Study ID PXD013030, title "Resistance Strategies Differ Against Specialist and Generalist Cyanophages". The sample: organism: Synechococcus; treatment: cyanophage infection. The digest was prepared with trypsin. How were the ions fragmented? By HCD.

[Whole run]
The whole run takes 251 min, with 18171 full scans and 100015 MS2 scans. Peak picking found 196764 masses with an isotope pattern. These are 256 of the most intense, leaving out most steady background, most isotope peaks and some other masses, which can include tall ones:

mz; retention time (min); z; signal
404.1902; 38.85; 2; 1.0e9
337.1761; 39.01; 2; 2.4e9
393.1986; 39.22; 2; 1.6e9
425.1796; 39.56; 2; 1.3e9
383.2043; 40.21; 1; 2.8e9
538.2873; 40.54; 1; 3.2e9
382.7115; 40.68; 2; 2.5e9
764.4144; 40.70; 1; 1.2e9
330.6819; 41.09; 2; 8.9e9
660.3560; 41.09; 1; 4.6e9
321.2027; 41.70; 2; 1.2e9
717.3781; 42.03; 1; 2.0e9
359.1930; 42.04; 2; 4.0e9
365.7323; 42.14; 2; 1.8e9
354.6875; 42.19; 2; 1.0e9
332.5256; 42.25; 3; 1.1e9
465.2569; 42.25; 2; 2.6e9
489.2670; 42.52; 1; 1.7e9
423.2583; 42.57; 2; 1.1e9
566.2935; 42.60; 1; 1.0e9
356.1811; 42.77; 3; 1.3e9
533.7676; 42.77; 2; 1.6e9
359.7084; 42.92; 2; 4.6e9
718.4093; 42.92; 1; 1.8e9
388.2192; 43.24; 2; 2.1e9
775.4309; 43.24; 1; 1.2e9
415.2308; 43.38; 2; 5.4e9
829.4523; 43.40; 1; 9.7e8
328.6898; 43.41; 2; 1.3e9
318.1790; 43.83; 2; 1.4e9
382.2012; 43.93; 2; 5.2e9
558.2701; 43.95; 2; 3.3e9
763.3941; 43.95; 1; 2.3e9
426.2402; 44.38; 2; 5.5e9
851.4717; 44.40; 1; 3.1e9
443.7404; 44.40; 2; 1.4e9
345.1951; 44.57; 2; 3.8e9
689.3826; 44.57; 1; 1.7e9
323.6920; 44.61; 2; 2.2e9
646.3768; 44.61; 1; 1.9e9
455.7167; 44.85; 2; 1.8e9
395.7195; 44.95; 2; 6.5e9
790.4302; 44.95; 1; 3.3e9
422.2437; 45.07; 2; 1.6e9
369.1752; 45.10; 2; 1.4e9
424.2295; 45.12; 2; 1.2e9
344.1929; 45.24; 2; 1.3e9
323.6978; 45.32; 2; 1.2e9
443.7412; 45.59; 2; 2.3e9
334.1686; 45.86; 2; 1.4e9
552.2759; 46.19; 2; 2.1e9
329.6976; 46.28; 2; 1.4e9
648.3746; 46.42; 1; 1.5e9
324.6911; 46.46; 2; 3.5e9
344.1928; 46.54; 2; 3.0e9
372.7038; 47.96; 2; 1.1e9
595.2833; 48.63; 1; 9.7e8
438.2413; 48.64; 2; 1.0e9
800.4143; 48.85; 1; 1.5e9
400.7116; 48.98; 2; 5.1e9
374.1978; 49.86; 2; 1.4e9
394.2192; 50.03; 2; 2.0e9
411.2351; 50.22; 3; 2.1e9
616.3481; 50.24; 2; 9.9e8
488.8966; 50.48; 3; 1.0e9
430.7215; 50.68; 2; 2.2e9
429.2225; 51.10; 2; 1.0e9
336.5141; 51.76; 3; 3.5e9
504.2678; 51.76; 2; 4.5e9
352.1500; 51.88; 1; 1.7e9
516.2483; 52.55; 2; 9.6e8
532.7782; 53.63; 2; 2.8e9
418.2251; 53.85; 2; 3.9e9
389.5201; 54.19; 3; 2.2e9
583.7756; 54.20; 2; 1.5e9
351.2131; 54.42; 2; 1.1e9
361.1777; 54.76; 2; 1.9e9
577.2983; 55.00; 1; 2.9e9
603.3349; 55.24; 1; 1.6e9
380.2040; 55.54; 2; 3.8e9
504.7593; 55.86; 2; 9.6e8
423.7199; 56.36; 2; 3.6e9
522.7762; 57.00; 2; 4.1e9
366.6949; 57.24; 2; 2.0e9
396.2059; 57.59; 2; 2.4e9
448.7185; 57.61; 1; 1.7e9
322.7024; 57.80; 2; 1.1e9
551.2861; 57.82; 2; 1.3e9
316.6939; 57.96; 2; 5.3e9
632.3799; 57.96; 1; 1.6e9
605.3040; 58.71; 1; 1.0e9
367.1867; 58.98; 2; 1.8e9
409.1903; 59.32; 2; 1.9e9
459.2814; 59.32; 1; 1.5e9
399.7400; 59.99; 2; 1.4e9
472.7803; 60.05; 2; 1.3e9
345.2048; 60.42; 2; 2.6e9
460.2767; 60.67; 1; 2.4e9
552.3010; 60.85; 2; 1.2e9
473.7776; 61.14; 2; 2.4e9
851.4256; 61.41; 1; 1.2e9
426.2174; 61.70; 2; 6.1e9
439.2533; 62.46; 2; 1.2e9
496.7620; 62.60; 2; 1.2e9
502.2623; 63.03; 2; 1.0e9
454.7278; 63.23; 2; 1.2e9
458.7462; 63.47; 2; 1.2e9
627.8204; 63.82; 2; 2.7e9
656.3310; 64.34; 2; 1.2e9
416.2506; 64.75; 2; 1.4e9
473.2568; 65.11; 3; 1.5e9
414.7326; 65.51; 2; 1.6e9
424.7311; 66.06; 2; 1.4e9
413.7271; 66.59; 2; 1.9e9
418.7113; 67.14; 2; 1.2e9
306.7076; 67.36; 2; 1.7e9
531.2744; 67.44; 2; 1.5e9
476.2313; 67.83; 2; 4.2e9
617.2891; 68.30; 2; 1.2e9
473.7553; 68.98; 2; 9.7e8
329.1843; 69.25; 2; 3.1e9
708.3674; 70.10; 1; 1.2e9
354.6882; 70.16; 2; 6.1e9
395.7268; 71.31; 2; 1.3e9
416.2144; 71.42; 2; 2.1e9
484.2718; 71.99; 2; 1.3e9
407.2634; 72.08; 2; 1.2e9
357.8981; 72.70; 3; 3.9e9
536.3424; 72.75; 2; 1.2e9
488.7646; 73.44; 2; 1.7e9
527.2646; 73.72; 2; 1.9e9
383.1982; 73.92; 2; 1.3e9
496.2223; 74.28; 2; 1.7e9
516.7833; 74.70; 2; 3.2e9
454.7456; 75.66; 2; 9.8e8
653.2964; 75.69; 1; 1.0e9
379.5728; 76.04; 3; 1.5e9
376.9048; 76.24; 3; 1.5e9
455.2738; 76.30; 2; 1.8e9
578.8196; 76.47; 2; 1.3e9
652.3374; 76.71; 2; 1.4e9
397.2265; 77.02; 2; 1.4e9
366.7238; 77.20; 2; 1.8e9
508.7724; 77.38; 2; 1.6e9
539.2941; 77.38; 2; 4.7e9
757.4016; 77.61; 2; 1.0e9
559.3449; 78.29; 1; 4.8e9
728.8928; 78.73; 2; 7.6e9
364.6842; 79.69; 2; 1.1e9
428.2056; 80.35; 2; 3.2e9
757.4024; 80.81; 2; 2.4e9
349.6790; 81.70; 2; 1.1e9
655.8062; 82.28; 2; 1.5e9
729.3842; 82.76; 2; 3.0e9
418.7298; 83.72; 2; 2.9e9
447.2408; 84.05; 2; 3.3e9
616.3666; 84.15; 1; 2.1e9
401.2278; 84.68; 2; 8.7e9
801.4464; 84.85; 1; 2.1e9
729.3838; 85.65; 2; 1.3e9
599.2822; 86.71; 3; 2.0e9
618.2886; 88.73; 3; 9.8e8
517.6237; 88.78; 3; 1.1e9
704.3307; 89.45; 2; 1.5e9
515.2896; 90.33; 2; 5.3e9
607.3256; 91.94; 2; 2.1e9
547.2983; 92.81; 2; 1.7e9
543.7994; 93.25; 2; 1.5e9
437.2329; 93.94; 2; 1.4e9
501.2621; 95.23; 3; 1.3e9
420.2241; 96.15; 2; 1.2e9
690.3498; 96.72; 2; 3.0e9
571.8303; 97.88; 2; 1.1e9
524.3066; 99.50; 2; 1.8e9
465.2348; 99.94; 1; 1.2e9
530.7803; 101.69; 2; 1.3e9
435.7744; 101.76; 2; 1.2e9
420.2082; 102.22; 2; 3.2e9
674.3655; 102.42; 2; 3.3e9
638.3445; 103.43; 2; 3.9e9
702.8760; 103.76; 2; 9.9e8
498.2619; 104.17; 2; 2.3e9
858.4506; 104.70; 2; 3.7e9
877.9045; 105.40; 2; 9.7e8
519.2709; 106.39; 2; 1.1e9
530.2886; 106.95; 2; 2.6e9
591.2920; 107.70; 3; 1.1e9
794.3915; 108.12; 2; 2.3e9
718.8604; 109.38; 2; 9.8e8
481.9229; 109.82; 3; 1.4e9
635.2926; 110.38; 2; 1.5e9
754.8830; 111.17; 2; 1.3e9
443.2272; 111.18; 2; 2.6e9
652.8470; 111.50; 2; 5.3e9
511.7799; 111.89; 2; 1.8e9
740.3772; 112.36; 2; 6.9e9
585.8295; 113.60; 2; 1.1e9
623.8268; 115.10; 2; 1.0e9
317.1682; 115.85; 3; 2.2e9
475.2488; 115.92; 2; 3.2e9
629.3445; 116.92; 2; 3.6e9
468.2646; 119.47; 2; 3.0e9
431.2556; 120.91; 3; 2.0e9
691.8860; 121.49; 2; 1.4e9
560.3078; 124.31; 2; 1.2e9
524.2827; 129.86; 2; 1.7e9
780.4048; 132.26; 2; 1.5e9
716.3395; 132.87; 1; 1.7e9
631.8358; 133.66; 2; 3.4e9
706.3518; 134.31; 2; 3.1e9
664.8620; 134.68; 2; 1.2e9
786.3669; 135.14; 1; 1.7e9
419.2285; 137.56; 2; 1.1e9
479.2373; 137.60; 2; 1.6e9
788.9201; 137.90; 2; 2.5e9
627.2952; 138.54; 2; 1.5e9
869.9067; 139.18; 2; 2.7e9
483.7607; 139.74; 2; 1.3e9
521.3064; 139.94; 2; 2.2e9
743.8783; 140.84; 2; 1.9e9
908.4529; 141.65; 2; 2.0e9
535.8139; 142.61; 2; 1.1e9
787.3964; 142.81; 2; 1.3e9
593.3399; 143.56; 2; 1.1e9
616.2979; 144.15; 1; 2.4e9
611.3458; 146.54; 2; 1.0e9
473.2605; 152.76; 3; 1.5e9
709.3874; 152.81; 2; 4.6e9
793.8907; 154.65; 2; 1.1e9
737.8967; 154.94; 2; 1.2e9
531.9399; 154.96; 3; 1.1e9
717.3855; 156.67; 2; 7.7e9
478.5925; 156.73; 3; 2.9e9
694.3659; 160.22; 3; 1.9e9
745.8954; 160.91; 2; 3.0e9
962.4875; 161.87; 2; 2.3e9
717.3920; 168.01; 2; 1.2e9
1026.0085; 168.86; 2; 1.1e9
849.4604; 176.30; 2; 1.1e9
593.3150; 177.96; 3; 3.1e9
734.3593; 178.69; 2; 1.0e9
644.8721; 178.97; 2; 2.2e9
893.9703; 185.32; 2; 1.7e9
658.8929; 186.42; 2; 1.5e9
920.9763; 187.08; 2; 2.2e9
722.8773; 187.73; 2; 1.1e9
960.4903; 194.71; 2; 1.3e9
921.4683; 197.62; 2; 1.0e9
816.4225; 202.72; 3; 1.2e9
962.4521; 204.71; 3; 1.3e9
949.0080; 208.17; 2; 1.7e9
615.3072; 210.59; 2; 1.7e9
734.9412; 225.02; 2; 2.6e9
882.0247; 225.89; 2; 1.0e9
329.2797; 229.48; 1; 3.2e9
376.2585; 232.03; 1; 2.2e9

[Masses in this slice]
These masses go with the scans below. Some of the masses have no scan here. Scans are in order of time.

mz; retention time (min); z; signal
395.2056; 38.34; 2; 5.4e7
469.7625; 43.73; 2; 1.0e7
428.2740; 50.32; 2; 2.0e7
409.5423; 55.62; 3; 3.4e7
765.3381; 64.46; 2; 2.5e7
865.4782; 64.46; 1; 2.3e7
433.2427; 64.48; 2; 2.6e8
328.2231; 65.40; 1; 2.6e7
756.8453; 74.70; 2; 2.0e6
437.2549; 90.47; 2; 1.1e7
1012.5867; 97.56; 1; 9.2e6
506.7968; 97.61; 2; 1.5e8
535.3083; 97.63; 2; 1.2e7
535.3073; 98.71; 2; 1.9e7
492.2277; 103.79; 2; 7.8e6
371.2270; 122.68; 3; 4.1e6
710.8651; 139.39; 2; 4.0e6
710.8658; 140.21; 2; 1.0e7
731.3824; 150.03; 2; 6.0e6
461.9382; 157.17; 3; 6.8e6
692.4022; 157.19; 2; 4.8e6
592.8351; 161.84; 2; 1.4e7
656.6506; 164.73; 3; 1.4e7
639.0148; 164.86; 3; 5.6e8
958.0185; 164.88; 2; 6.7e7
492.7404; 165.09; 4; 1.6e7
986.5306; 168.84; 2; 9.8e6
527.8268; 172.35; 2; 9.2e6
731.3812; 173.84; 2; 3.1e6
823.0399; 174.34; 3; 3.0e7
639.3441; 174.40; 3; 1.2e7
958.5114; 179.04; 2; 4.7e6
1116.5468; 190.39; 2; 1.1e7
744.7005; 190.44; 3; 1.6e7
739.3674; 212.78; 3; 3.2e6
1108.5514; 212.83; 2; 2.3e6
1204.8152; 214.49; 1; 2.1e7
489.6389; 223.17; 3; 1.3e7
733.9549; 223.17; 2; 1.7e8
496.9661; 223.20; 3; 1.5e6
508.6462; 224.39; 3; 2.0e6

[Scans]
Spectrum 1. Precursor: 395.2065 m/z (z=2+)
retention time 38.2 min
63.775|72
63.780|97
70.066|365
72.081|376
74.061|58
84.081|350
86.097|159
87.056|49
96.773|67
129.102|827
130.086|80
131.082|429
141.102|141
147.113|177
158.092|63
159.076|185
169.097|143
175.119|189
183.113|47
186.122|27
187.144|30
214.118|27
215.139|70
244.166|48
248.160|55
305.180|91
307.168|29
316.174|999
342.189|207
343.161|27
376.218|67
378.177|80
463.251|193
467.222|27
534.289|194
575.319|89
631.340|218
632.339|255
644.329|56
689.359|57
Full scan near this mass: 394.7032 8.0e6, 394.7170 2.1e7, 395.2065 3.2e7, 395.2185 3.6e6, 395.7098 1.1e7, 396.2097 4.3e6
Candidate sequences:
#1 SAPASAGTK: very likely, 90%
What each peak is: 70.066 (Imm-P), 74.061 (Imm-T), 84.081 (Imm-K-NH3), 129.102 (y1-H2O), 130.086 (y1-NH3), 131.082 (a2), 141.102 (AP-CO internal), 147.113 (y1), 159.076 (b2), 169.097 (AP internal), 248.160 (y2), 305.180 (y3), 307.168 (y7-H2O 2+), 316.174 (y7 2+), 376.218 (y4), 463.251 (y5), 467.222 (b6-H2O), 534.289 (y6), 631.340 (y7)

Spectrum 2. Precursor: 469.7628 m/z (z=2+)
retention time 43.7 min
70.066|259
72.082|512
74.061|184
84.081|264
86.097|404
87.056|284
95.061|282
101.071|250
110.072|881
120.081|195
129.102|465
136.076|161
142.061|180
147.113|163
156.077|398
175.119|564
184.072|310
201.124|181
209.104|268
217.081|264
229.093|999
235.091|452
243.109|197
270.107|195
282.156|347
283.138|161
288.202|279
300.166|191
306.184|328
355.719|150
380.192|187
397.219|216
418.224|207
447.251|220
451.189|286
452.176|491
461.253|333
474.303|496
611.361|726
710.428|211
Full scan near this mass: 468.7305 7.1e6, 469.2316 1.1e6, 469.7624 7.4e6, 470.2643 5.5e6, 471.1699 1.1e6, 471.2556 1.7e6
Candidate sequences:
#1 (cam)-GNVHTVVR: toss-up, 60%
What each peak is: 72.082 (Imm-V), 74.061 (Imm-T), 87.056 (a1), 110.072 (Imm-H), 175.119 (y1), 201.124 (TV internal), 229.093 (b2), 300.166 (a3), 306.184 (y5 2+), 355.719 (y6 2+), 461.253 (p-NH3 2+), 474.303 (y4), 611.361 (y5), 710.428 (y6)

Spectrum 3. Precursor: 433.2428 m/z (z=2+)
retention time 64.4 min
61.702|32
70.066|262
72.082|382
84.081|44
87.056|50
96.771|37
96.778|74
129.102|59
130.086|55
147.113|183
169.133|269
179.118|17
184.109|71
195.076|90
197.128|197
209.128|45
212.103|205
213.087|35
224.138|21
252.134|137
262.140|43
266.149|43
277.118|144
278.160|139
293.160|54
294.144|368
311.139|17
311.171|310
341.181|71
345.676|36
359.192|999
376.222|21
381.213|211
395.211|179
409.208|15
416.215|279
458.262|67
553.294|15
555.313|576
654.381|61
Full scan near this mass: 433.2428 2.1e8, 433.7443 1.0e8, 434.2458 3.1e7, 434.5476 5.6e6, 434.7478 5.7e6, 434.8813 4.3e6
Candidate sequences:
#1 NPVPVPDK: near certain, 99%
What each peak is: 70.066 (Imm-P), 72.082 (Imm-V), 84.081 (Imm-K-NH3), 87.056 (a1), 129.102 (y1-H2O), 130.086 (y1-NH3), 147.113 (y1), 169.133 (PV-CO internal), 184.109 (a2), 195.076 (b2-NH3), 197.128 (PV internal), 212.103 (b2), 213.087 (PD internal), 262.140 (y2), 278.160 (y5 2+), 293.160 (b3-H2O), 294.144 (b3-NH3), 311.171 (b3), 341.181 (y3-H2O), 359.192 (y3), 376.222 (y7 2+), 409.208 (PVPD internal), 458.262 (y4), 555.313 (y5), 654.381 (y6)

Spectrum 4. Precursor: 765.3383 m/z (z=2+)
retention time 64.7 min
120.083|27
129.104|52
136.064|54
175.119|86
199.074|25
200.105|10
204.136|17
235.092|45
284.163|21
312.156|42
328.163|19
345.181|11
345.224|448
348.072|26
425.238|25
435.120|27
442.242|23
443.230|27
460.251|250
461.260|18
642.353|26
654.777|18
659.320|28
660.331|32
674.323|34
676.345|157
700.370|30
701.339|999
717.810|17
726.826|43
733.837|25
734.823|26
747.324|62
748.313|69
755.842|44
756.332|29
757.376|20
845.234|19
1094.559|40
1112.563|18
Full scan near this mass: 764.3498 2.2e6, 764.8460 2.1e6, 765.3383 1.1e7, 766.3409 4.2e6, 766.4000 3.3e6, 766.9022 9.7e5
Candidate sequences: unknown

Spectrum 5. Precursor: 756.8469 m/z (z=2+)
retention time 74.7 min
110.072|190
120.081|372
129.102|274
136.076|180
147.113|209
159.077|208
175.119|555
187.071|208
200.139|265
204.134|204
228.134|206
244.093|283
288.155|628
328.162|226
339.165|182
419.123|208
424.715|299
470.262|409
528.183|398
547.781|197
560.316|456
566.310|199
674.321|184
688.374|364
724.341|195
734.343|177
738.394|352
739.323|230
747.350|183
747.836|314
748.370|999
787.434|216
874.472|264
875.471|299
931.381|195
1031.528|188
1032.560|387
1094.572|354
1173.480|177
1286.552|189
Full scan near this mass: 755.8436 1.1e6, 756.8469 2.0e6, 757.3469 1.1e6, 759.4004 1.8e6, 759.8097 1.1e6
Candidate sequences:
#1 MGDDPANSVVDAHGK: toss-up, 60%
What each peak is: 110.072 (Imm-H), 129.102 (y1-H2O), 147.113 (y1), 204.134 (y2), 419.123 (b4), 547.781 (y11 2+), 747.836 (p-H2O 2+)

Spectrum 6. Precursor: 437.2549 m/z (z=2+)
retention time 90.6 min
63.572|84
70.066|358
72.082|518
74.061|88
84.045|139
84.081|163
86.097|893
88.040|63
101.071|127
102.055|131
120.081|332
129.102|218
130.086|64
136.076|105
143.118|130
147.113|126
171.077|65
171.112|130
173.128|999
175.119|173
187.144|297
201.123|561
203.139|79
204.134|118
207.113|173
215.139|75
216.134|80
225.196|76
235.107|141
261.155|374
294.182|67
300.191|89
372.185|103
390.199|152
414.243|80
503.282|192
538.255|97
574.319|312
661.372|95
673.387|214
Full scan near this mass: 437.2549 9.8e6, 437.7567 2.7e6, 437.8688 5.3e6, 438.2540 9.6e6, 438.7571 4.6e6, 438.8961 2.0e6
Candidate sequences:
#1 SLVALE(cam)GK: likely, 70%
What each peak is: 72.082 (Imm-V), 84.081 (Imm-K-NH3), 86.097 (Imm-L/I), 129.102 (y1-H2O), 130.086 (y1-NH3), 143.118 (VA-CO internal), 147.113 (y1), 171.112 (VA internal), 173.128 (a2), 201.123 (b2), 204.134 (y2), 300.191 (b3), 372.185 (y3-H2O), 390.199 (y3), 503.282 (y4), 574.319 (y5), 673.387 (y6)

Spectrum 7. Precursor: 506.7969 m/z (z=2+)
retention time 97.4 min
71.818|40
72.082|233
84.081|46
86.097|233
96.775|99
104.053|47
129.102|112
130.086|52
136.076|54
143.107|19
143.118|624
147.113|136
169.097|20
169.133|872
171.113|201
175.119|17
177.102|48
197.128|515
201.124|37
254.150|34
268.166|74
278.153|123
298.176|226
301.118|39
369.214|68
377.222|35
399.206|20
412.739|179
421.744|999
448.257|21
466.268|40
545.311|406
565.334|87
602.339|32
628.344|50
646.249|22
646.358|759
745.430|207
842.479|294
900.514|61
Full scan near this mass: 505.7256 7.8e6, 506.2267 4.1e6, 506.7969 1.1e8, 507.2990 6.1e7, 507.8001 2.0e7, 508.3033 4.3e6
Candidate sequences:
#1 AVPVTPAVMK: near certain, 99%
What each peak is: 72.082 (Imm-V), 84.081 (Imm-K-NH3), 104.053 (Imm-M), 129.102 (y1-H2O), 130.086 (y1-NH3), 143.118 (a2), 147.113 (y1), 169.097 (PA internal), 169.133 (VP-CO internal), 171.113 (b2), 197.128 (VP internal), 201.124 (VT internal), 268.166 (b3), 278.153 (y2), 298.176 (PVT internal), 369.214 (VTPA internal), 377.222 (y3), 399.206 (PAVM internal), 412.739 (y8-H2O 2+), 421.744 (y8 2+), 448.257 (y4), 466.268 (PVTPA internal), 545.311 (y5), 565.334 (b6), 628.344 (y6-H2O), 646.358 (y6), 745.430 (y7), 842.479 (y8)

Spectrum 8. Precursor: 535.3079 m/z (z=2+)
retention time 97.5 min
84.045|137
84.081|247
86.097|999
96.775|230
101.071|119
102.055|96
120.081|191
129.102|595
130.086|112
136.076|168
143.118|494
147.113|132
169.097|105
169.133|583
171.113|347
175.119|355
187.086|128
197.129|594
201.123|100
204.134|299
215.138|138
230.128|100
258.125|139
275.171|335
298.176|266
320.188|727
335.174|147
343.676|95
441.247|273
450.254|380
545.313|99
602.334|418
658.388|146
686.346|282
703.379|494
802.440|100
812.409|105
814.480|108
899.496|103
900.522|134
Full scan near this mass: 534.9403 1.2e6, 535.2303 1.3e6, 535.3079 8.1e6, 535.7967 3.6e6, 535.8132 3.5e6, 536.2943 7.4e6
Relative to scan 7, the neutral mass is about 57.02 Da heavier. Recurring here: that scan's b2 and y1. Shifted by that mass: that scan's y2 to 335.174, y5 to 602.334, y6 to 703.379, y7 to 802.440, y8 to 899.496.
Candidate sequences:
#1 AVPVTPAVM(cam)K: likely, 75%
What each peak is: 84.081 (Imm-K-NH3), 129.102 (y1-H2O), 130.086 (y1-NH3), 143.118 (a2), 147.113 (y1), 171.113 (b2), 298.176 (PVT internal), 335.174 (y2), 343.676 (y6-NH3 2+), 441.247 (y8-H2O 2+), 450.254 (y8 2+), 602.334 (y5), 686.346 (y6-NH3), 703.379 (y6), 802.440 (y7), 899.496 (y8)

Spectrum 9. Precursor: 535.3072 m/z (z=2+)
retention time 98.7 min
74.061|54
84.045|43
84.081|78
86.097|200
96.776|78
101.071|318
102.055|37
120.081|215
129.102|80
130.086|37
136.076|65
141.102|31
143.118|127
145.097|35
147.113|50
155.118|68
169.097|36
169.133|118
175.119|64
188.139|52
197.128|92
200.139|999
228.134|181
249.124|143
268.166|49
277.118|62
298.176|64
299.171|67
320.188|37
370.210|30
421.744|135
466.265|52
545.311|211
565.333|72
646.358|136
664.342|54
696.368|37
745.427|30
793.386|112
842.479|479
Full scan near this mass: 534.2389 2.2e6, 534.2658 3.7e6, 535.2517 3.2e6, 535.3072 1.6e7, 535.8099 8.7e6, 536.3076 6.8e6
Against scan 7, the neutral mass is about 57.02 Da heavier. The peaks in common include scan 7's y1, y5, y6, y7, y8 and y8 2+. Moved by the same mass: scan 7's b2 to 228.134.
Candidate sequences:
#1 (cam)-AVPVTPAVMK: likely, 65%
What each peak is: 74.061 (Imm-T), 84.081 (Imm-K-NH3), 101.071 (a1), 129.102 (y1-H2O), 130.086 (y1-NH3), 141.102 (PA-CO internal), 147.113 (y1), 169.097 (PA internal), 169.133 (VP-CO internal), 197.128 (VP internal), 200.139 (a2), 228.134 (b2), 268.166 (PAV internal), 298.176 (PVT internal), 421.744 (y8 2+), 466.265 (PVTPA internal), 545.311 (y5), 565.333 (PVTPAV internal), 646.358 (y6), 745.427 (y7), 842.479 (y8)

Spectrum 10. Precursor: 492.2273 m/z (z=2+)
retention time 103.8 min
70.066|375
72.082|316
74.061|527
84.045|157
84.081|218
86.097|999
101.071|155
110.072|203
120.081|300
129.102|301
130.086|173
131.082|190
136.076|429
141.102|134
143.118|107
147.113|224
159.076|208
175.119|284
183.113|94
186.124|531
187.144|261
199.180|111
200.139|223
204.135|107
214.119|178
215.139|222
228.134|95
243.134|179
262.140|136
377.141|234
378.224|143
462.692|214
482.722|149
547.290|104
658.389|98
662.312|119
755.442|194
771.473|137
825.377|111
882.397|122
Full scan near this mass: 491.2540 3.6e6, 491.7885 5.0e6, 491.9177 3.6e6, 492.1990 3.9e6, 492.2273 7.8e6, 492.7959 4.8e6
Candidate sequences:
#1 TGYDWVDK: near certain, 99%
What each peak is: 72.082 (Imm-V), 74.061 (a1), 84.081 (Imm-K-NH3), 129.102 (y1-H2O), 130.086 (y1-NH3), 131.082 (a2), 136.076 (Imm-Y), 147.113 (y1), 159.076 (b2), 262.140 (y2), 547.290 (y4), 662.312 (y5), 825.377 (y6), 882.397 (y7)

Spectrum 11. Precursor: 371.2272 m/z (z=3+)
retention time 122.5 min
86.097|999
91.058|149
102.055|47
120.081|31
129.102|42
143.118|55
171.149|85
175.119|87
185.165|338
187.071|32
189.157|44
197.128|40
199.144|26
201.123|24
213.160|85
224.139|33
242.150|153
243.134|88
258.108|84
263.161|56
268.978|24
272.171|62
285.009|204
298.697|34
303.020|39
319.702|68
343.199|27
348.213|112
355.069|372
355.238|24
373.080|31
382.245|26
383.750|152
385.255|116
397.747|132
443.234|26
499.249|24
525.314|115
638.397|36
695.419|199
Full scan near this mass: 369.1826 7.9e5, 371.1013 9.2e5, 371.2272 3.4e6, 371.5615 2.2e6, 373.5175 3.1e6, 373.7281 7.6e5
Candidate sequences: none found

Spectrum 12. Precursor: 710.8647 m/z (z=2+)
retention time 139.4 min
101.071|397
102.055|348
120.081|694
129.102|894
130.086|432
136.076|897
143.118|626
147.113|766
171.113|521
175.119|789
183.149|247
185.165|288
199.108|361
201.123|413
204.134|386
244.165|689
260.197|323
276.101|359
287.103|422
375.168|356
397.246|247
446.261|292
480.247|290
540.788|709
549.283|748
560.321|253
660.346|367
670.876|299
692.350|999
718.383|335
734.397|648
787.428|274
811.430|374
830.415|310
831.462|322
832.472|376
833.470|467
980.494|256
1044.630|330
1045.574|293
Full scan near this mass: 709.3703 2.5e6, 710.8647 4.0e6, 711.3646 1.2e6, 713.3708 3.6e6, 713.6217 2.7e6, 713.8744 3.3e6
Candidate sequences:
#1 TPLEM(ox)VAFAQAAR: near certain, 99%
What each peak is: 101.071 (Imm-Q), 102.055 (Imm-E), 120.081 (Imm-F), 171.113 (a2), 175.119 (y1), 199.108 (b2), 660.346 (y12 2+), 734.397 (y7), 833.470 (y8), 980.494 (y9)

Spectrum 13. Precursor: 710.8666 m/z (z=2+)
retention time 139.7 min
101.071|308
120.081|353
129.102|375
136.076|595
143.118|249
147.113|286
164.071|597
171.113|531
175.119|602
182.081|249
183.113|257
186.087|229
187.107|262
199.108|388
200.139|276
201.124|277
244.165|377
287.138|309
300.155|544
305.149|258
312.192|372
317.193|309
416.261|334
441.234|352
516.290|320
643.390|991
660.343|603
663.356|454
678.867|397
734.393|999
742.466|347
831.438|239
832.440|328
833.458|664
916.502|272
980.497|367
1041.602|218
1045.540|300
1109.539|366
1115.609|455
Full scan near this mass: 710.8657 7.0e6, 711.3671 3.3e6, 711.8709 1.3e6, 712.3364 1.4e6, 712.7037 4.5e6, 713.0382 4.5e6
The same precursor as scan 12 and at about the same time. The peaks in common include scan 12's b2, y1, y7, y8, y9 and y12 2+.
Candidate sequences:
#1 TPLEM(ox)VAFAQAAR: near certain, 99%
What each peak is: 101.071 (Imm-Q), 120.081 (Imm-F), 171.113 (a2), 175.119 (y1), 199.108 (b2), 312.192 (b3), 317.193 (y3), 441.234 (b4), 516.290 (y5), 660.343 (y12 2+), 663.356 (y6), 678.867 (p-CH4SO 2+), 734.393 (y7), 833.458 (y8), 916.502 (y9-CH4SO), 980.497 (y9), 1045.540 (y10-CH4SO), 1109.539 (y10)

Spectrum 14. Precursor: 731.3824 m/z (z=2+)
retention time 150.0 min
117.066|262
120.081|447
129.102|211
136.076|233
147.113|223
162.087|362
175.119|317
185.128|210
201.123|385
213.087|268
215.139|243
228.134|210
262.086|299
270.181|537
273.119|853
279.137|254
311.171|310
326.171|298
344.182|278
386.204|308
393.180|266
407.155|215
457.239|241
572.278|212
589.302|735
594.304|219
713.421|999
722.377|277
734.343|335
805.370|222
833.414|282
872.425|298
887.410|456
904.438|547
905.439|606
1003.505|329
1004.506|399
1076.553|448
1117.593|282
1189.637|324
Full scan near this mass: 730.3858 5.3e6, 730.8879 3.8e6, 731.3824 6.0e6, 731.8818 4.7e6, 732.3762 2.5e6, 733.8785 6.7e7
Candidate sequences:
#1 (cam)-SQLAMVQTNWVK: long shot, 30%
What each peak is: 117.066 (a1), 129.102 (y1-H2O), 147.113 (y1), 273.119 (b2), 386.204 (b3), 457.239 (b4), 722.377 (p-H2O 2+), 1076.553 (y9), 1189.637 (y10)

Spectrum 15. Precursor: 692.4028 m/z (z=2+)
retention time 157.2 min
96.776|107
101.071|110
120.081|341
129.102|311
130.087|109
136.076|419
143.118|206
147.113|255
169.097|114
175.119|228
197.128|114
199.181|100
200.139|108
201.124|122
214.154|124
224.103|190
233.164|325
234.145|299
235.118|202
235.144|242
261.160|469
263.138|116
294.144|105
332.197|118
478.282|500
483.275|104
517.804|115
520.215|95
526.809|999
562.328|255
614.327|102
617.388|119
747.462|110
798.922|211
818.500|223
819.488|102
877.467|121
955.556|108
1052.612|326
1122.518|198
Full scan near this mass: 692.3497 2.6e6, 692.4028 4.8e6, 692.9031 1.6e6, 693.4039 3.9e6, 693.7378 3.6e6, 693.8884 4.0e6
Candidate sequences:
#1 FLAPHALSSILSK: near certain, 99%
What each peak is: 120.081 (Imm-F), 129.102 (y1-H2O), 130.087 (y1-NH3), 147.113 (y1), 169.097 (AP internal), 201.124 (LS internal), 233.164 (a2), 234.145 (y2), 235.118 (PH internal), 261.160 (b2), 332.197 (b3), 478.282 (y9 2+), 517.804 (y10-H2O 2+), 526.809 (y10 2+), 562.328 (y11 2+), 747.462 (y7), 818.500 (y8), 955.556 (y9), 1052.612 (y10)

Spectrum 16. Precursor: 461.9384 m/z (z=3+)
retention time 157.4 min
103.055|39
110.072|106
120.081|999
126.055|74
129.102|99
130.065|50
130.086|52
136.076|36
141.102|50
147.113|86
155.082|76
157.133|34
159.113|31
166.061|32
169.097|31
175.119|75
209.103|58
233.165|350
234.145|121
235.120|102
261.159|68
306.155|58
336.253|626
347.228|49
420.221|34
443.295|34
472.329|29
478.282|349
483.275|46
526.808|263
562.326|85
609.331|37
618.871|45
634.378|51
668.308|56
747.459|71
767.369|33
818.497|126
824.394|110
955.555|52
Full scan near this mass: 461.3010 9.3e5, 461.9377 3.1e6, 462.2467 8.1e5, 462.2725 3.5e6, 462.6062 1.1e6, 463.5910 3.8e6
The same neutral mass as scan 15, in a different charge state and at about the same time. Recurring here: that scan's y1, y2, y7, y8, y9, y9 2+, y10 2+ and y11 2+.
Candidate sequences:
#1 FLAPHALSSILSK: near certain, 99%
What each peak is: 110.072 (Imm-H), 120.081 (Imm-F), 129.102 (y1-H2O), 130.086 (y1-NH3), 141.102 (AP-CO internal), 147.113 (y1), 169.097 (AP internal), 209.103 (HA internal), 233.165 (a2), 234.145 (y2), 235.120 (PH internal), 261.159 (b2), 306.155 (APH internal), 347.228 (y3), 478.282 (y9 2+), 526.808 (y10 2+), 562.326 (y11 2+), 618.871 (y12 2+), 634.378 (y6), 747.459 (y7), 818.497 (y8), 955.555 (y9)

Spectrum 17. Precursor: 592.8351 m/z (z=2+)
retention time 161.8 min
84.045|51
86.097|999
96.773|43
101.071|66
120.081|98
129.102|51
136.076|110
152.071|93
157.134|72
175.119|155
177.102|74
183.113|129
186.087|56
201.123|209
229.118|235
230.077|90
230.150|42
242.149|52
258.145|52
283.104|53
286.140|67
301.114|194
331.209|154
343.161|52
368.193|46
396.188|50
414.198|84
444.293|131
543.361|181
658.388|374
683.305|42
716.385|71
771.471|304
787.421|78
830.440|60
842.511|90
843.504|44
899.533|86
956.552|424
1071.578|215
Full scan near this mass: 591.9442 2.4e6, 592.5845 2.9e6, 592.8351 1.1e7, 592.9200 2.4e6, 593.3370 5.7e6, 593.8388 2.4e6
Candidate sequences:
#1 LDGGALDVLGVR: near certain, 99%
What each peak is: 86.097 (Imm-L/I), 175.119 (y1), 186.087 (GGA internal), 201.123 (a2), 229.118 (b2), 230.077 (DGG internal), 242.149 (GAL internal), 258.145 (a3), 286.140 (b3), 301.114 (DGGA internal), 331.209 (y3), 343.161 (b4), 396.188 (b5-H2O), 414.198 (b5), 444.293 (y4), 543.361 (y5), 658.388 (y6), 771.471 (y7), 842.511 (y8), 899.533 (y9), 956.552 (y10), 1071.578 (y11)

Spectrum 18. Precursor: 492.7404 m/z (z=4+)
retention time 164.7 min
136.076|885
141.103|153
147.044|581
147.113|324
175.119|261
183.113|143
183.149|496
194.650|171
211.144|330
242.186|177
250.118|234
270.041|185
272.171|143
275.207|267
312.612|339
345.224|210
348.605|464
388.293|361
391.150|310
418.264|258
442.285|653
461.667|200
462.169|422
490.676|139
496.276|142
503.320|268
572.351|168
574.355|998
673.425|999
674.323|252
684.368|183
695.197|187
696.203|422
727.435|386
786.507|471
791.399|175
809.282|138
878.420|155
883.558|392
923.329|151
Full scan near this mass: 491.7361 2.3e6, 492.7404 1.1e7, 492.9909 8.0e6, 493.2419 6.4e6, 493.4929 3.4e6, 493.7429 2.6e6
Candidate sequences:
#1 NQGGLGDINYPLVADLKK and an iron(III) ion in place of three protons (+52.911 Da), position not fixed by the fragments: very likely, 90%
What each peak is: 136.076 (Imm-Y), 147.113 (y1), 183.149 (PL-CO internal), 194.650 (y3 2+), 211.144 (PL internal), 242.186 (LK internal), 275.207 (y2), 388.293 (y3), 442.285 (y8 2+), 496.276 (PLVAD internal), 503.320 (y4), 574.355 (y5), 673.425 (y6), 695.197 (b7), 786.507 (y7), 883.558 (y8)

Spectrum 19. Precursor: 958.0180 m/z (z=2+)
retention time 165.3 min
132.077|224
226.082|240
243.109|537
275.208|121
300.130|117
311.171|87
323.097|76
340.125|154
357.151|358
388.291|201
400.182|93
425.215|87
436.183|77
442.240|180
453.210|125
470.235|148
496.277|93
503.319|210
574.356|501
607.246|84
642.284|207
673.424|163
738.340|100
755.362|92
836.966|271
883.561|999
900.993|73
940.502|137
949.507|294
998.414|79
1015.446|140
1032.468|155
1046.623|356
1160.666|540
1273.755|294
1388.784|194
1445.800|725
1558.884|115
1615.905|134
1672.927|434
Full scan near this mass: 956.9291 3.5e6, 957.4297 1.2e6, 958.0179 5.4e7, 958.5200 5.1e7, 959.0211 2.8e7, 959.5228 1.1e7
Relative to scan 18, this peptide measures about 52.91 Da lighter. Recurring here: scan 18's y2, y3, y4, y5, y6 and y8. Shifted by that mass: scan 18's b7 to 642.284.
Candidate sequences:
#1 NQGGLGDINYPLVADLKK: near certain, 99%
What each peak is: 226.082 (b2-NH3), 243.109 (b2), 275.208 (y2), 300.130 (b3), 340.125 (b4-NH3), 357.151 (b4), 388.291 (y3), 400.182 (GDIN internal), 442.240 (a5), 453.210 (b5-NH3), 470.235 (b5), 496.277 (PLVAD internal), 503.319 (y4), 574.356 (y5), 642.284 (b7), 673.424 (y6), 738.340 (b8-NH3), 755.362 (b8), 836.966 (y16 2+), 883.561 (y8), 900.993 (y17 2+), 949.507 (p-NH3 2+), 1015.446 (b10-NH3), 1032.468 (b10), 1046.623 (y9), 1160.666 (y10), 1273.755 (y11), 1388.784 (y12), 1445.800 (y13), 1558.884 (y14), 1615.905 (y15), 1672.927 (y16)

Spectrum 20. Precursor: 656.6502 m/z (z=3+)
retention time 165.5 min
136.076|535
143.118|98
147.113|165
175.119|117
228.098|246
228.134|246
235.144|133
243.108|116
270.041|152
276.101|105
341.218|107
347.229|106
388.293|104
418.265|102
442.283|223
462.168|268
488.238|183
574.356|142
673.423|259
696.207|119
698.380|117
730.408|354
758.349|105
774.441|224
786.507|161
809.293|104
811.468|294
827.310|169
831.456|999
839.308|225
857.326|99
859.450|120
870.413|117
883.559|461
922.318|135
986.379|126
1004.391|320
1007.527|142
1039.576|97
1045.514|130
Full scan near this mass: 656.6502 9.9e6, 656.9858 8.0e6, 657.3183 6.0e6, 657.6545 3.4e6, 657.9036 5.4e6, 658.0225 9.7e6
Candidate sequences:
#1 NQGGLGDINYPLVADLKK with an iron(III) ion in place of three protons (+52.911 Da); the site is not settled: toss-up, 40%
What each peak is: 136.076 (Imm-Y), 147.113 (y1), 228.134 (GGL internal), 243.108 (b2), 388.293 (y3), 442.283 (y8 2+), 574.356 (y5), 673.423 (y6), 786.507 (y7), 883.559 (y8), 922.318 (b9)

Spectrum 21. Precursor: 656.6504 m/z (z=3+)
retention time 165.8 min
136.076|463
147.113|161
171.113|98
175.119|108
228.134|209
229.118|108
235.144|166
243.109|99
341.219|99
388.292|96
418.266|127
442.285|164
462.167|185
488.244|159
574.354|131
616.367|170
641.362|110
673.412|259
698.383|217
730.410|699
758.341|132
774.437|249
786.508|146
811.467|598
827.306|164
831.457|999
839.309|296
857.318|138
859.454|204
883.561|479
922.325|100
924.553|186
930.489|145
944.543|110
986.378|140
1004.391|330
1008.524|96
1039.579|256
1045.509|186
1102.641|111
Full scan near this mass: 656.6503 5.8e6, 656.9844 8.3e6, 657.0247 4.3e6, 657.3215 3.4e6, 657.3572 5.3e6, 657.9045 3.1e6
Candidate sequences:
#1 NQGGLGDINYPLVADLKK, carrying an iron(III) ion in place of three protons (+52.911 Da) at an undetermined site: toss-up, 40%
What each peak is: 136.076 (Imm-Y), 147.113 (y1), 228.134 (GGL internal), 243.109 (b2), 388.292 (y3), 442.285 (y8 2+), 574.354 (y5), 786.508 (y7), 883.561 (y8), 922.325 (b9)

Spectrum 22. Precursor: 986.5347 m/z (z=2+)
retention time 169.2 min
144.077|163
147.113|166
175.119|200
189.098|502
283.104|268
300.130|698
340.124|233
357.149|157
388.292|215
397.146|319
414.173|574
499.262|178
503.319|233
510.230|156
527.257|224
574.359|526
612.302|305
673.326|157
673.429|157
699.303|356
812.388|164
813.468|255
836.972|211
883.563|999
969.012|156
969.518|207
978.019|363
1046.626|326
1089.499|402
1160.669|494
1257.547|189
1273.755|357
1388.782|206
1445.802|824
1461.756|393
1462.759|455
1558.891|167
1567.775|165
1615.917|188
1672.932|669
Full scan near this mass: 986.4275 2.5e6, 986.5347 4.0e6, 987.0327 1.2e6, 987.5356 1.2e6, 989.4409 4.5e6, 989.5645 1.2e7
Candidate sequences:
#1 (cam)-NQGGLGDINYPLVADLKK: toss-up, 45%
What each peak is: 144.077 (a1), 147.113 (y1), 283.104 (b2-NH3), 300.130 (b2), 340.124 (b3-NH3), 357.149 (b3), 388.292 (y3), 397.146 (b4-NH3), 414.173 (b4), 499.262 (a5), 503.319 (y4), 510.230 (b5-NH3), 527.257 (b5), 574.359 (y5), 673.429 (y6), 699.303 (b7), 812.388 (b8), 836.972 (y16 2+), 883.563 (y8), 978.019 (p-NH3 2+), 1046.626 (y9), 1089.499 (b10), 1160.669 (y10), 1273.755 (y11), 1388.782 (y12), 1445.802 (y13), 1558.891 (y14), 1615.917 (y15), 1672.932 (y16)

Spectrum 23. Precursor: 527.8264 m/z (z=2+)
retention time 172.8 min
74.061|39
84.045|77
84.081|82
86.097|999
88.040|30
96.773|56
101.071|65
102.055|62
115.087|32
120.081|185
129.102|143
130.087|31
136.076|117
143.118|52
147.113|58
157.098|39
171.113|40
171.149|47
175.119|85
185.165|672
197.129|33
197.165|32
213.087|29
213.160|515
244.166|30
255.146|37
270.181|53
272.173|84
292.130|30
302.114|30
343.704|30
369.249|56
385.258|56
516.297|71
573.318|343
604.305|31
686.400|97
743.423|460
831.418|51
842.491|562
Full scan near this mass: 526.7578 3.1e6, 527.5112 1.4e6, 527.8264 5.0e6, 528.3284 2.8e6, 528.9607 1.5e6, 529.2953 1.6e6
Candidate sequences:
#1 LVVGLGMLPR: near certain, 99%
What each peak is: 86.097 (Imm-L/I), 129.102 (VG-CO internal), 143.118 (GL-CO internal), 157.098 (VG internal), 171.113 (GL internal), 175.119 (y1), 185.165 (a2), 213.160 (b2), 255.146 (y2-NH3), 270.181 (VGL internal), 272.173 (y2), 343.704 (y6 2+), 369.249 (b4), 385.258 (y3), 516.297 (y4), 573.318 (y5), 686.400 (y6), 743.423 (y7), 842.491 (y8)

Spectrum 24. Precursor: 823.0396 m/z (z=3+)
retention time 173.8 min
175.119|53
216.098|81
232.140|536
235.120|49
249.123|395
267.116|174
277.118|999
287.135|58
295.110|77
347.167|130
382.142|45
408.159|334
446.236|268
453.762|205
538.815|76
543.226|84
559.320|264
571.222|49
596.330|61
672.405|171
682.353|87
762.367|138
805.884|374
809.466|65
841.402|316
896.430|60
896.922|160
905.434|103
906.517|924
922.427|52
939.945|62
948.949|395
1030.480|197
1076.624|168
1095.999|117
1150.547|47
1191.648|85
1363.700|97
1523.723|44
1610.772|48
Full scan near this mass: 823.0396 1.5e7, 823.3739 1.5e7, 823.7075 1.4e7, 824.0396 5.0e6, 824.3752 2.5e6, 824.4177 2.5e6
Candidate sequences:
#1 FEMYSQASC(cam)GDDGLPHLIVDGR: near certain, 99%
What each peak is: 175.119 (y1), 216.098 (SQ internal), 232.140 (y2), 235.120 (PH internal), 249.123 (a2), 267.116 (MY-CO internal), 277.118 (b2), 287.135 (SQA internal), 295.110 (MY internal), 347.167 (y3), 382.142 (MYS internal), 408.159 (b3), 446.236 (y4), 453.762 (y8 2+), 538.815 (y10 2+), 543.226 (a4), 559.320 (y5), 571.222 (b4), 596.330 (y11 2+), 672.405 (y6), 682.353 (y13 2+), 762.367 (y14 2+), 805.884 (y15 2+), 809.466 (y7), 841.402 (y16 2+), 896.430 (y17-H2O 2+), 896.922 (y17-NH3 2+), 905.434 (y17 2+), 906.517 (y8), 939.945 (y18-H2O 2+), 948.949 (y18 2+), 1030.480 (y19 2+), 1076.624 (y10), 1095.999 (y20 2+), 1191.648 (y11), 1363.700 (y13), 1523.723 (y14), 1610.772 (y15)

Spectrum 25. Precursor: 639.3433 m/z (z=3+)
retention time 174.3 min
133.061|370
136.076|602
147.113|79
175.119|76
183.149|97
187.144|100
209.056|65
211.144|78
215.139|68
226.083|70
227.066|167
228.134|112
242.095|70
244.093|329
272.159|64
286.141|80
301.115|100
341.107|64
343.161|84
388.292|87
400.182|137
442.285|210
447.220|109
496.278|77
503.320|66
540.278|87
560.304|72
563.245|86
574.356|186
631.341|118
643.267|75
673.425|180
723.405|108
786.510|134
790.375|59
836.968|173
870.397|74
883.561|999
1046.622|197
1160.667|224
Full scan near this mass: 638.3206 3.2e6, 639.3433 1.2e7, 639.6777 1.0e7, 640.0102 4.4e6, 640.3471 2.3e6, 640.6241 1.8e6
Relative to scan 19, the neutral mass is about 0.99 Da heavier. Recurring here: scan 19's y3, y4, y5, y6, y8, y9, y10 and y16 2+. Shifted by that mass: scan 19's b2 to 244.093, b3 to 301.115, b7 to 643.267.
Candidate sequences:
#1 N(deam)QGGLGDINYPLVADLKK: likely, 80%
#2 NQ(deam)GGLGDINYPLVADLKK: long shot, 20%
The doubt is over which residue is modified.
What each peak is for the leading candidate: 136.076 (Imm-Y), 147.113 (y1), 183.149 (PL-CO internal), 211.144 (PL internal), 226.083 (b2-H2O), 227.066 (b2-NH3), 228.134 (IN internal), 244.093 (b2), 286.141 (LGD internal), 301.115 (b3), 341.107 (b4-NH3), 343.161 (DIN internal), 388.292 (y3), 400.182 (GDIN internal), 442.285 (y8 2+), 496.278 (PLVAD internal), 503.320 (y4), 574.356 (y5), 643.267 (b7), 673.425 (y6), 723.405 (y13 2+), 786.510 (y7), 836.968 (y16 2+), 870.397 (b9), 883.561 (y8), 1046.622 (y9), 1160.667 (y10)

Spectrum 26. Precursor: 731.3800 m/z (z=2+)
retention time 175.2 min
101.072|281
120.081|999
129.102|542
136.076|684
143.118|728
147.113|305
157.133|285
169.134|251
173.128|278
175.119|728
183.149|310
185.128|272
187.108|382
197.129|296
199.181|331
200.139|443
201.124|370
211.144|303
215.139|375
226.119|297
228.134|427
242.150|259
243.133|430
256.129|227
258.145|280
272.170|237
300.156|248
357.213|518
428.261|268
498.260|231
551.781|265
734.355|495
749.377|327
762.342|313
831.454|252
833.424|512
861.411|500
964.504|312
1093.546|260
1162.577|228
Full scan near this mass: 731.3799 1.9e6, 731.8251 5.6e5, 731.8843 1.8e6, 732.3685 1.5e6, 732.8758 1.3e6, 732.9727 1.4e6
Candidate sequences:
#1 (cam)-TPLEMVAFAQAAR: long shot, 35%
#2 LEIQDIADDISTK selected as M+1: long shot, 10%
More than one peptide fits the precursor and some of the fragments.
What each peak is for the leading candidate: 101.072 (Imm-Q), 120.081 (Imm-F), 175.119 (y1), 228.134 (a2), 256.129 (b2), 498.260 (b4), 964.504 (y9), 1093.546 (y10)

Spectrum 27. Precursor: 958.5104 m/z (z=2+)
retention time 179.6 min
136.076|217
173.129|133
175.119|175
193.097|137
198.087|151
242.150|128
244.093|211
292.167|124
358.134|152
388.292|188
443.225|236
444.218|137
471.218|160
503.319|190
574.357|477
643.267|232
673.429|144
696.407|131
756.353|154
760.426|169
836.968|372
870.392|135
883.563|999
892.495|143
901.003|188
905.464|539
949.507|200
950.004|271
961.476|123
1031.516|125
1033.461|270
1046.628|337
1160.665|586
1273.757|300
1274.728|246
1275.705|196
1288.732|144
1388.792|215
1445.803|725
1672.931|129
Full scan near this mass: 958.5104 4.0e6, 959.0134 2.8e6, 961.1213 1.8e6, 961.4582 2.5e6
Compared with scan 19, this peptide measures about 0.98 Da heavier. Shared peaks include scan 19's y9, y10, y11, y12, y13, y16, y16 2+ and y17 2+. Moved by the same mass: that scan's b2 to 244.093, b4 to 358.134, b5 to 471.218, b7 to 643.267, b8 to 756.353.
Candidate sequences:
#1 N(deam)QGGLGDINYPLVADLKK: very likely, 95%
What each peak is: 136.076 (Imm-Y), 244.093 (b2), 358.134 (b4), 388.292 (y3), 443.225 (a5), 471.218 (b5), 503.319 (y4), 574.357 (y5), 643.267 (b7), 673.429 (y6), 756.353 (b8), 836.968 (y16 2+), 870.392 (b9), 883.563 (y8), 892.495 (y17-NH3 2+), 901.003 (y17 2+), 949.507 (p-H2O 2+), 950.004 (p-NH3 2+), 1033.461 (b10), 1046.628 (y9), 1160.665 (y10), 1273.757 (y11), 1388.792 (y12), 1445.803 (y13), 1672.931 (y16)

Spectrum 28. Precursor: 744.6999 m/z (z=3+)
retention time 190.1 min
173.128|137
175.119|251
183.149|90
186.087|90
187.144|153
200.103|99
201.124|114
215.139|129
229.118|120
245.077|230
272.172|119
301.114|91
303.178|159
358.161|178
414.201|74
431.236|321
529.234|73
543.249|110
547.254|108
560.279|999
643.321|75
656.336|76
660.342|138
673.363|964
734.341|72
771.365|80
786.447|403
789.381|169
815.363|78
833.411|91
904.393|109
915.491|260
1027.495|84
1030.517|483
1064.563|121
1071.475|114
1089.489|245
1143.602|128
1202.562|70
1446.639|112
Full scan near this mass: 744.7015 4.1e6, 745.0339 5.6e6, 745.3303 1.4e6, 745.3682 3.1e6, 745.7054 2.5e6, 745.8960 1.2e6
Candidate sequences:
#1 TLGQM(ox)LEDGQLDELIEQQR: near certain, 99%
What each peak is: 175.119 (y1), 186.087 (GQ internal), 187.144 (a2), 201.124 (LD-CO internal), 215.139 (b2), 229.118 (LD internal), 245.077 (ED internal), 301.114 (DGQ internal), 303.178 (y2), 358.161 (LED internal), 414.201 (DGQL internal), 431.236 (y3), 543.249 (y4-NH3), 547.254 (b5), 560.279 (y4), 656.336 (y5-NH3), 660.342 (b6), 673.363 (y5), 771.365 (b7-H2O), 786.447 (y6), 789.381 (b7), 915.491 (y7), 1030.517 (y8), 1071.475 (b10-H2O), 1089.489 (b10), 1143.602 (y9), 1202.562 (b11), 1446.639 (b13)

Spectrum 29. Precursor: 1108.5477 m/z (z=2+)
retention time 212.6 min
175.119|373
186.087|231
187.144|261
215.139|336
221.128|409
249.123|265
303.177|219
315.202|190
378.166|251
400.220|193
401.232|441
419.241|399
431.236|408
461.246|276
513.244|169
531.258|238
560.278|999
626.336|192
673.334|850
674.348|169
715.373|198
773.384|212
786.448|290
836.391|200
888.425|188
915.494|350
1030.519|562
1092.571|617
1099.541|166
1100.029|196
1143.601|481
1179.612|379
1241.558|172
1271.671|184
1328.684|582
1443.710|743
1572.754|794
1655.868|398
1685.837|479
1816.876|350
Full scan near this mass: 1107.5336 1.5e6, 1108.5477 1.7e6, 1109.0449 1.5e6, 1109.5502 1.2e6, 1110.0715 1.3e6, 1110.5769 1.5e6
Against scan 28, the neutral mass is about 16.00 Da lighter. The peaks in common include that scan's y1, y2, y3, y4, y6, y7, y8 and y9. Shifted by that mass: that scan's b5 to 531.258, b7 to 773.384.
Candidate sequences:
#1 TLGQMLEDGQLDELIEQQR: near certain, 99%
What each peak is: 175.119 (y1), 186.087 (GQ internal), 187.144 (a2), 215.139 (b2), 303.177 (y2), 400.220 (b4), 431.236 (y3), 513.244 (b5-H2O), 531.258 (b5), 560.278 (y4), 626.336 (b6-H2O), 773.384 (b7), 786.448 (y6), 915.494 (y7), 1030.519 (y8), 1099.541 (p-H2O 2+), 1100.029 (p-NH3 2+), 1143.601 (y9), 1271.671 (y10), 1328.684 (y11), 1443.710 (y12), 1572.754 (y13), 1685.837 (y14), 1816.876 (y15)

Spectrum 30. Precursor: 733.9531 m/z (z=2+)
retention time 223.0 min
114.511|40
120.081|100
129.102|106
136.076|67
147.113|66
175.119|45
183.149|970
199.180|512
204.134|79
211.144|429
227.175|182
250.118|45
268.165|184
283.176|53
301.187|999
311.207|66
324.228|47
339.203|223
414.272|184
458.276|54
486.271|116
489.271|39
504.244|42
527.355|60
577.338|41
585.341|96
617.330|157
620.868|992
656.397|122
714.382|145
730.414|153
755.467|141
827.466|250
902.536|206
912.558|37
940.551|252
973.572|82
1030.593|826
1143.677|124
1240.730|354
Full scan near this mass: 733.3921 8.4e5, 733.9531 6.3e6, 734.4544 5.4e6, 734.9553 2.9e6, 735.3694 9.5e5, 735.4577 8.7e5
Candidate sequences:
#1 IIPIGAFVEILPGK: near certain, 99%
What each peak is: 120.081 (Imm-F), 129.102 (y1-H2O), 147.113 (y1), 183.149 (IP-CO internal), 199.180 (a2), 204.134 (y2), 211.144 (IP internal), 227.175 (b2), 268.165 (PIG internal), 283.176 (y3-H2O), 301.187 (y3), 324.228 (b3), 339.203 (PIGA internal), 414.272 (y4), 486.271 (PIGAF internal), 489.271 (FVEI internal), 527.355 (y5), 585.341 (PIGAFV internal), 620.868 (y12 2+), 656.397 (y6), 755.467 (y7), 902.536 (y8), 912.558 (a9), 940.551 (b9), 973.572 (y9), 1030.593 (y10), 1143.677 (y11), 1240.730 (y12)

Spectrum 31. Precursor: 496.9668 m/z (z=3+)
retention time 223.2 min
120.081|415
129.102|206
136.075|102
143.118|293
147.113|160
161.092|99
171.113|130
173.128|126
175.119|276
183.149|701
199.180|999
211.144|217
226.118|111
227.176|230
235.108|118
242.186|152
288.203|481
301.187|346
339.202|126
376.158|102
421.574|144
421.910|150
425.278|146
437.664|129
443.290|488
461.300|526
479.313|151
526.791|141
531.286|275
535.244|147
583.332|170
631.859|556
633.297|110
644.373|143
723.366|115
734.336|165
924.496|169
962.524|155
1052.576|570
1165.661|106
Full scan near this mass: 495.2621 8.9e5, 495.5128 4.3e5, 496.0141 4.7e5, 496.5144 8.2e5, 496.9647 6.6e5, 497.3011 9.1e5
Candidate sequences:
#1 IIPIGAFVEILPGK, carrying a sodium ion in place of a proton (+21.982 Da) at an undetermined site: toss-up, 40%
What each peak is: 120.081 (Imm-F), 129.102 (y1-H2O), 147.113 (y1), 199.180 (a2), 227.176 (b2), 301.187 (y3), 339.202 (PIGA internal), 421.574 (y12 3+), 421.910 (y12 3+ M+1), 526.791 (y10 2+), 583.332 (y11 2+), 631.859 (y12 2+), 962.524 (b9), 1052.576 (y10), 1165.661 (y11)

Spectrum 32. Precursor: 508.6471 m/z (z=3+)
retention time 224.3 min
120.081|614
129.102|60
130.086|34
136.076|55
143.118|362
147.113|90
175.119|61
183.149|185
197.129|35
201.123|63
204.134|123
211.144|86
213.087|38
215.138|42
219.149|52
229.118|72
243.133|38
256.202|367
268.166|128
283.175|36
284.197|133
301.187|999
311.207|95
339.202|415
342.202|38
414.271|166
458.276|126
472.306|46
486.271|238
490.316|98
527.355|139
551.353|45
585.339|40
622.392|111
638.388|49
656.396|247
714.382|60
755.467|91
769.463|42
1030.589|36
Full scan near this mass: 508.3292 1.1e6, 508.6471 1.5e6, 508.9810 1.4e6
Against scan 30, this peptide measures about 57.03 Da heavier. Shared peaks include that scan's y1, y2, y3, y4, y5, y6, y7 and y10. Moved by the same mass: that scan's b2 to 284.197.
Candidate sequences:
#1 (cam)-IIPIGAFVEILPGK: likely, 70%
What each peak is: 120.081 (Imm-F), 129.102 (y1-H2O), 130.086 (y1-NH3), 143.118 (a1), 147.113 (y1), 183.149 (IP-CO internal), 201.123 (VE-CO internal), 204.134 (y2), 211.144 (IP internal), 215.138 (EI-CO internal), 229.118 (VE internal), 243.133 (EI internal), 256.202 (a2), 268.166 (PIG internal), 283.175 (y3-H2O), 284.197 (b2), 301.187 (y3), 339.202 (PIGA internal), 342.202 (VEI internal), 414.271 (y4), 486.271 (PIGAF internal), 527.355 (y5), 551.353 (b5), 585.339 (PIGAFV internal), 622.392 (b6), 638.388 (y6-H2O), 656.396 (y6), 755.467 (y7), 769.463 (b7), 1030.589 (y10)

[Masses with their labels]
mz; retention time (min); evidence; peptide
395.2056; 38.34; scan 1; SAPASAGTK
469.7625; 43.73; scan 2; (cam)-GNVHTVVR (uncertain)
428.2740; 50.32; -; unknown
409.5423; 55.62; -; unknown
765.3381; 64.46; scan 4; unknown
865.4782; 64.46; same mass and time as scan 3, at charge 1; NPVPVPDK
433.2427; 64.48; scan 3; NPVPVPDK
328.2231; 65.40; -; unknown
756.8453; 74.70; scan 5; MGDDPANSVVDAHGK (uncertain)
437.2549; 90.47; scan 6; SLVALE(cam)GK (uncertain)
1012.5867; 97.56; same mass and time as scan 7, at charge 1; AVPVTPAVMK
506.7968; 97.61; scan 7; AVPVTPAVMK
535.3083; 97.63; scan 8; AVPVTPAVM(cam)K (uncertain)
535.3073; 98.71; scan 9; (cam)-AVPVTPAVMK (uncertain)
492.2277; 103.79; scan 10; TGYDWVDK
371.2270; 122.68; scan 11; unknown
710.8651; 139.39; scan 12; TPLEM(ox)VAFAQAAR
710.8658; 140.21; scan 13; TPLEM(ox)VAFAQAAR
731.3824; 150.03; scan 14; (cam)-SQLAMVQTNWVK (only a guess)
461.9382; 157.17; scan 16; FLAPHALSSILSK
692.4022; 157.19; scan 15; FLAPHALSSILSK
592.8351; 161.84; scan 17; LDGGALDVLGVR
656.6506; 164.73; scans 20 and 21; NQGGLGDINYPLVADLKK with an iron(III) ion in place of three protons (+52.911 Da); the site is not settled (only a guess)
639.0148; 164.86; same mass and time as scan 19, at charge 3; NQGGLGDINYPLVADLKK
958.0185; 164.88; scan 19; NQGGLGDINYPLVADLKK
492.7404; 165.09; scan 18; NQGGLGDINYPLVADLKK plus an iron(III) ion in place of three protons (+52.911 Da), site not determined
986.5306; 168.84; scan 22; (cam)-NQGGLGDINYPLVADLKK (only a guess)
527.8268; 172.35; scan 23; LVVGLGMLPR
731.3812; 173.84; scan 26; (cam)-TPLEMVAFAQAAR (only a guess)
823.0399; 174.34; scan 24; FEMYSQASC(cam)GDDGLPHLIVDGR
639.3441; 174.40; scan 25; N(deam)QGGLGDINYPLVADLKK (site uncertain)
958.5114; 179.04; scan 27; N(deam)QGGLGDINYPLVADLKK
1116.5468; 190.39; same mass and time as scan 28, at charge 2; TLGQM(ox)LEDGQLDELIEQQR
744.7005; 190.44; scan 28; TLGQM(ox)LEDGQLDELIEQQR
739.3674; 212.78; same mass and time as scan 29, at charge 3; TLGQMLEDGQLDELIEQQR
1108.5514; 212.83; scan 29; TLGQMLEDGQLDELIEQQR
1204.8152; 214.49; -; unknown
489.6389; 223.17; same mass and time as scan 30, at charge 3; IIPIGAFVEILPGK
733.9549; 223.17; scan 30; IIPIGAFVEILPGK
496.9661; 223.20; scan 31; IIPIGAFVEILPGK + a sodium ion in place of a proton (+21.982 Da) (site open) (only a guess)
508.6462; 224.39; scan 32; (cam)-IIPIGAFVEILPGK (uncertain)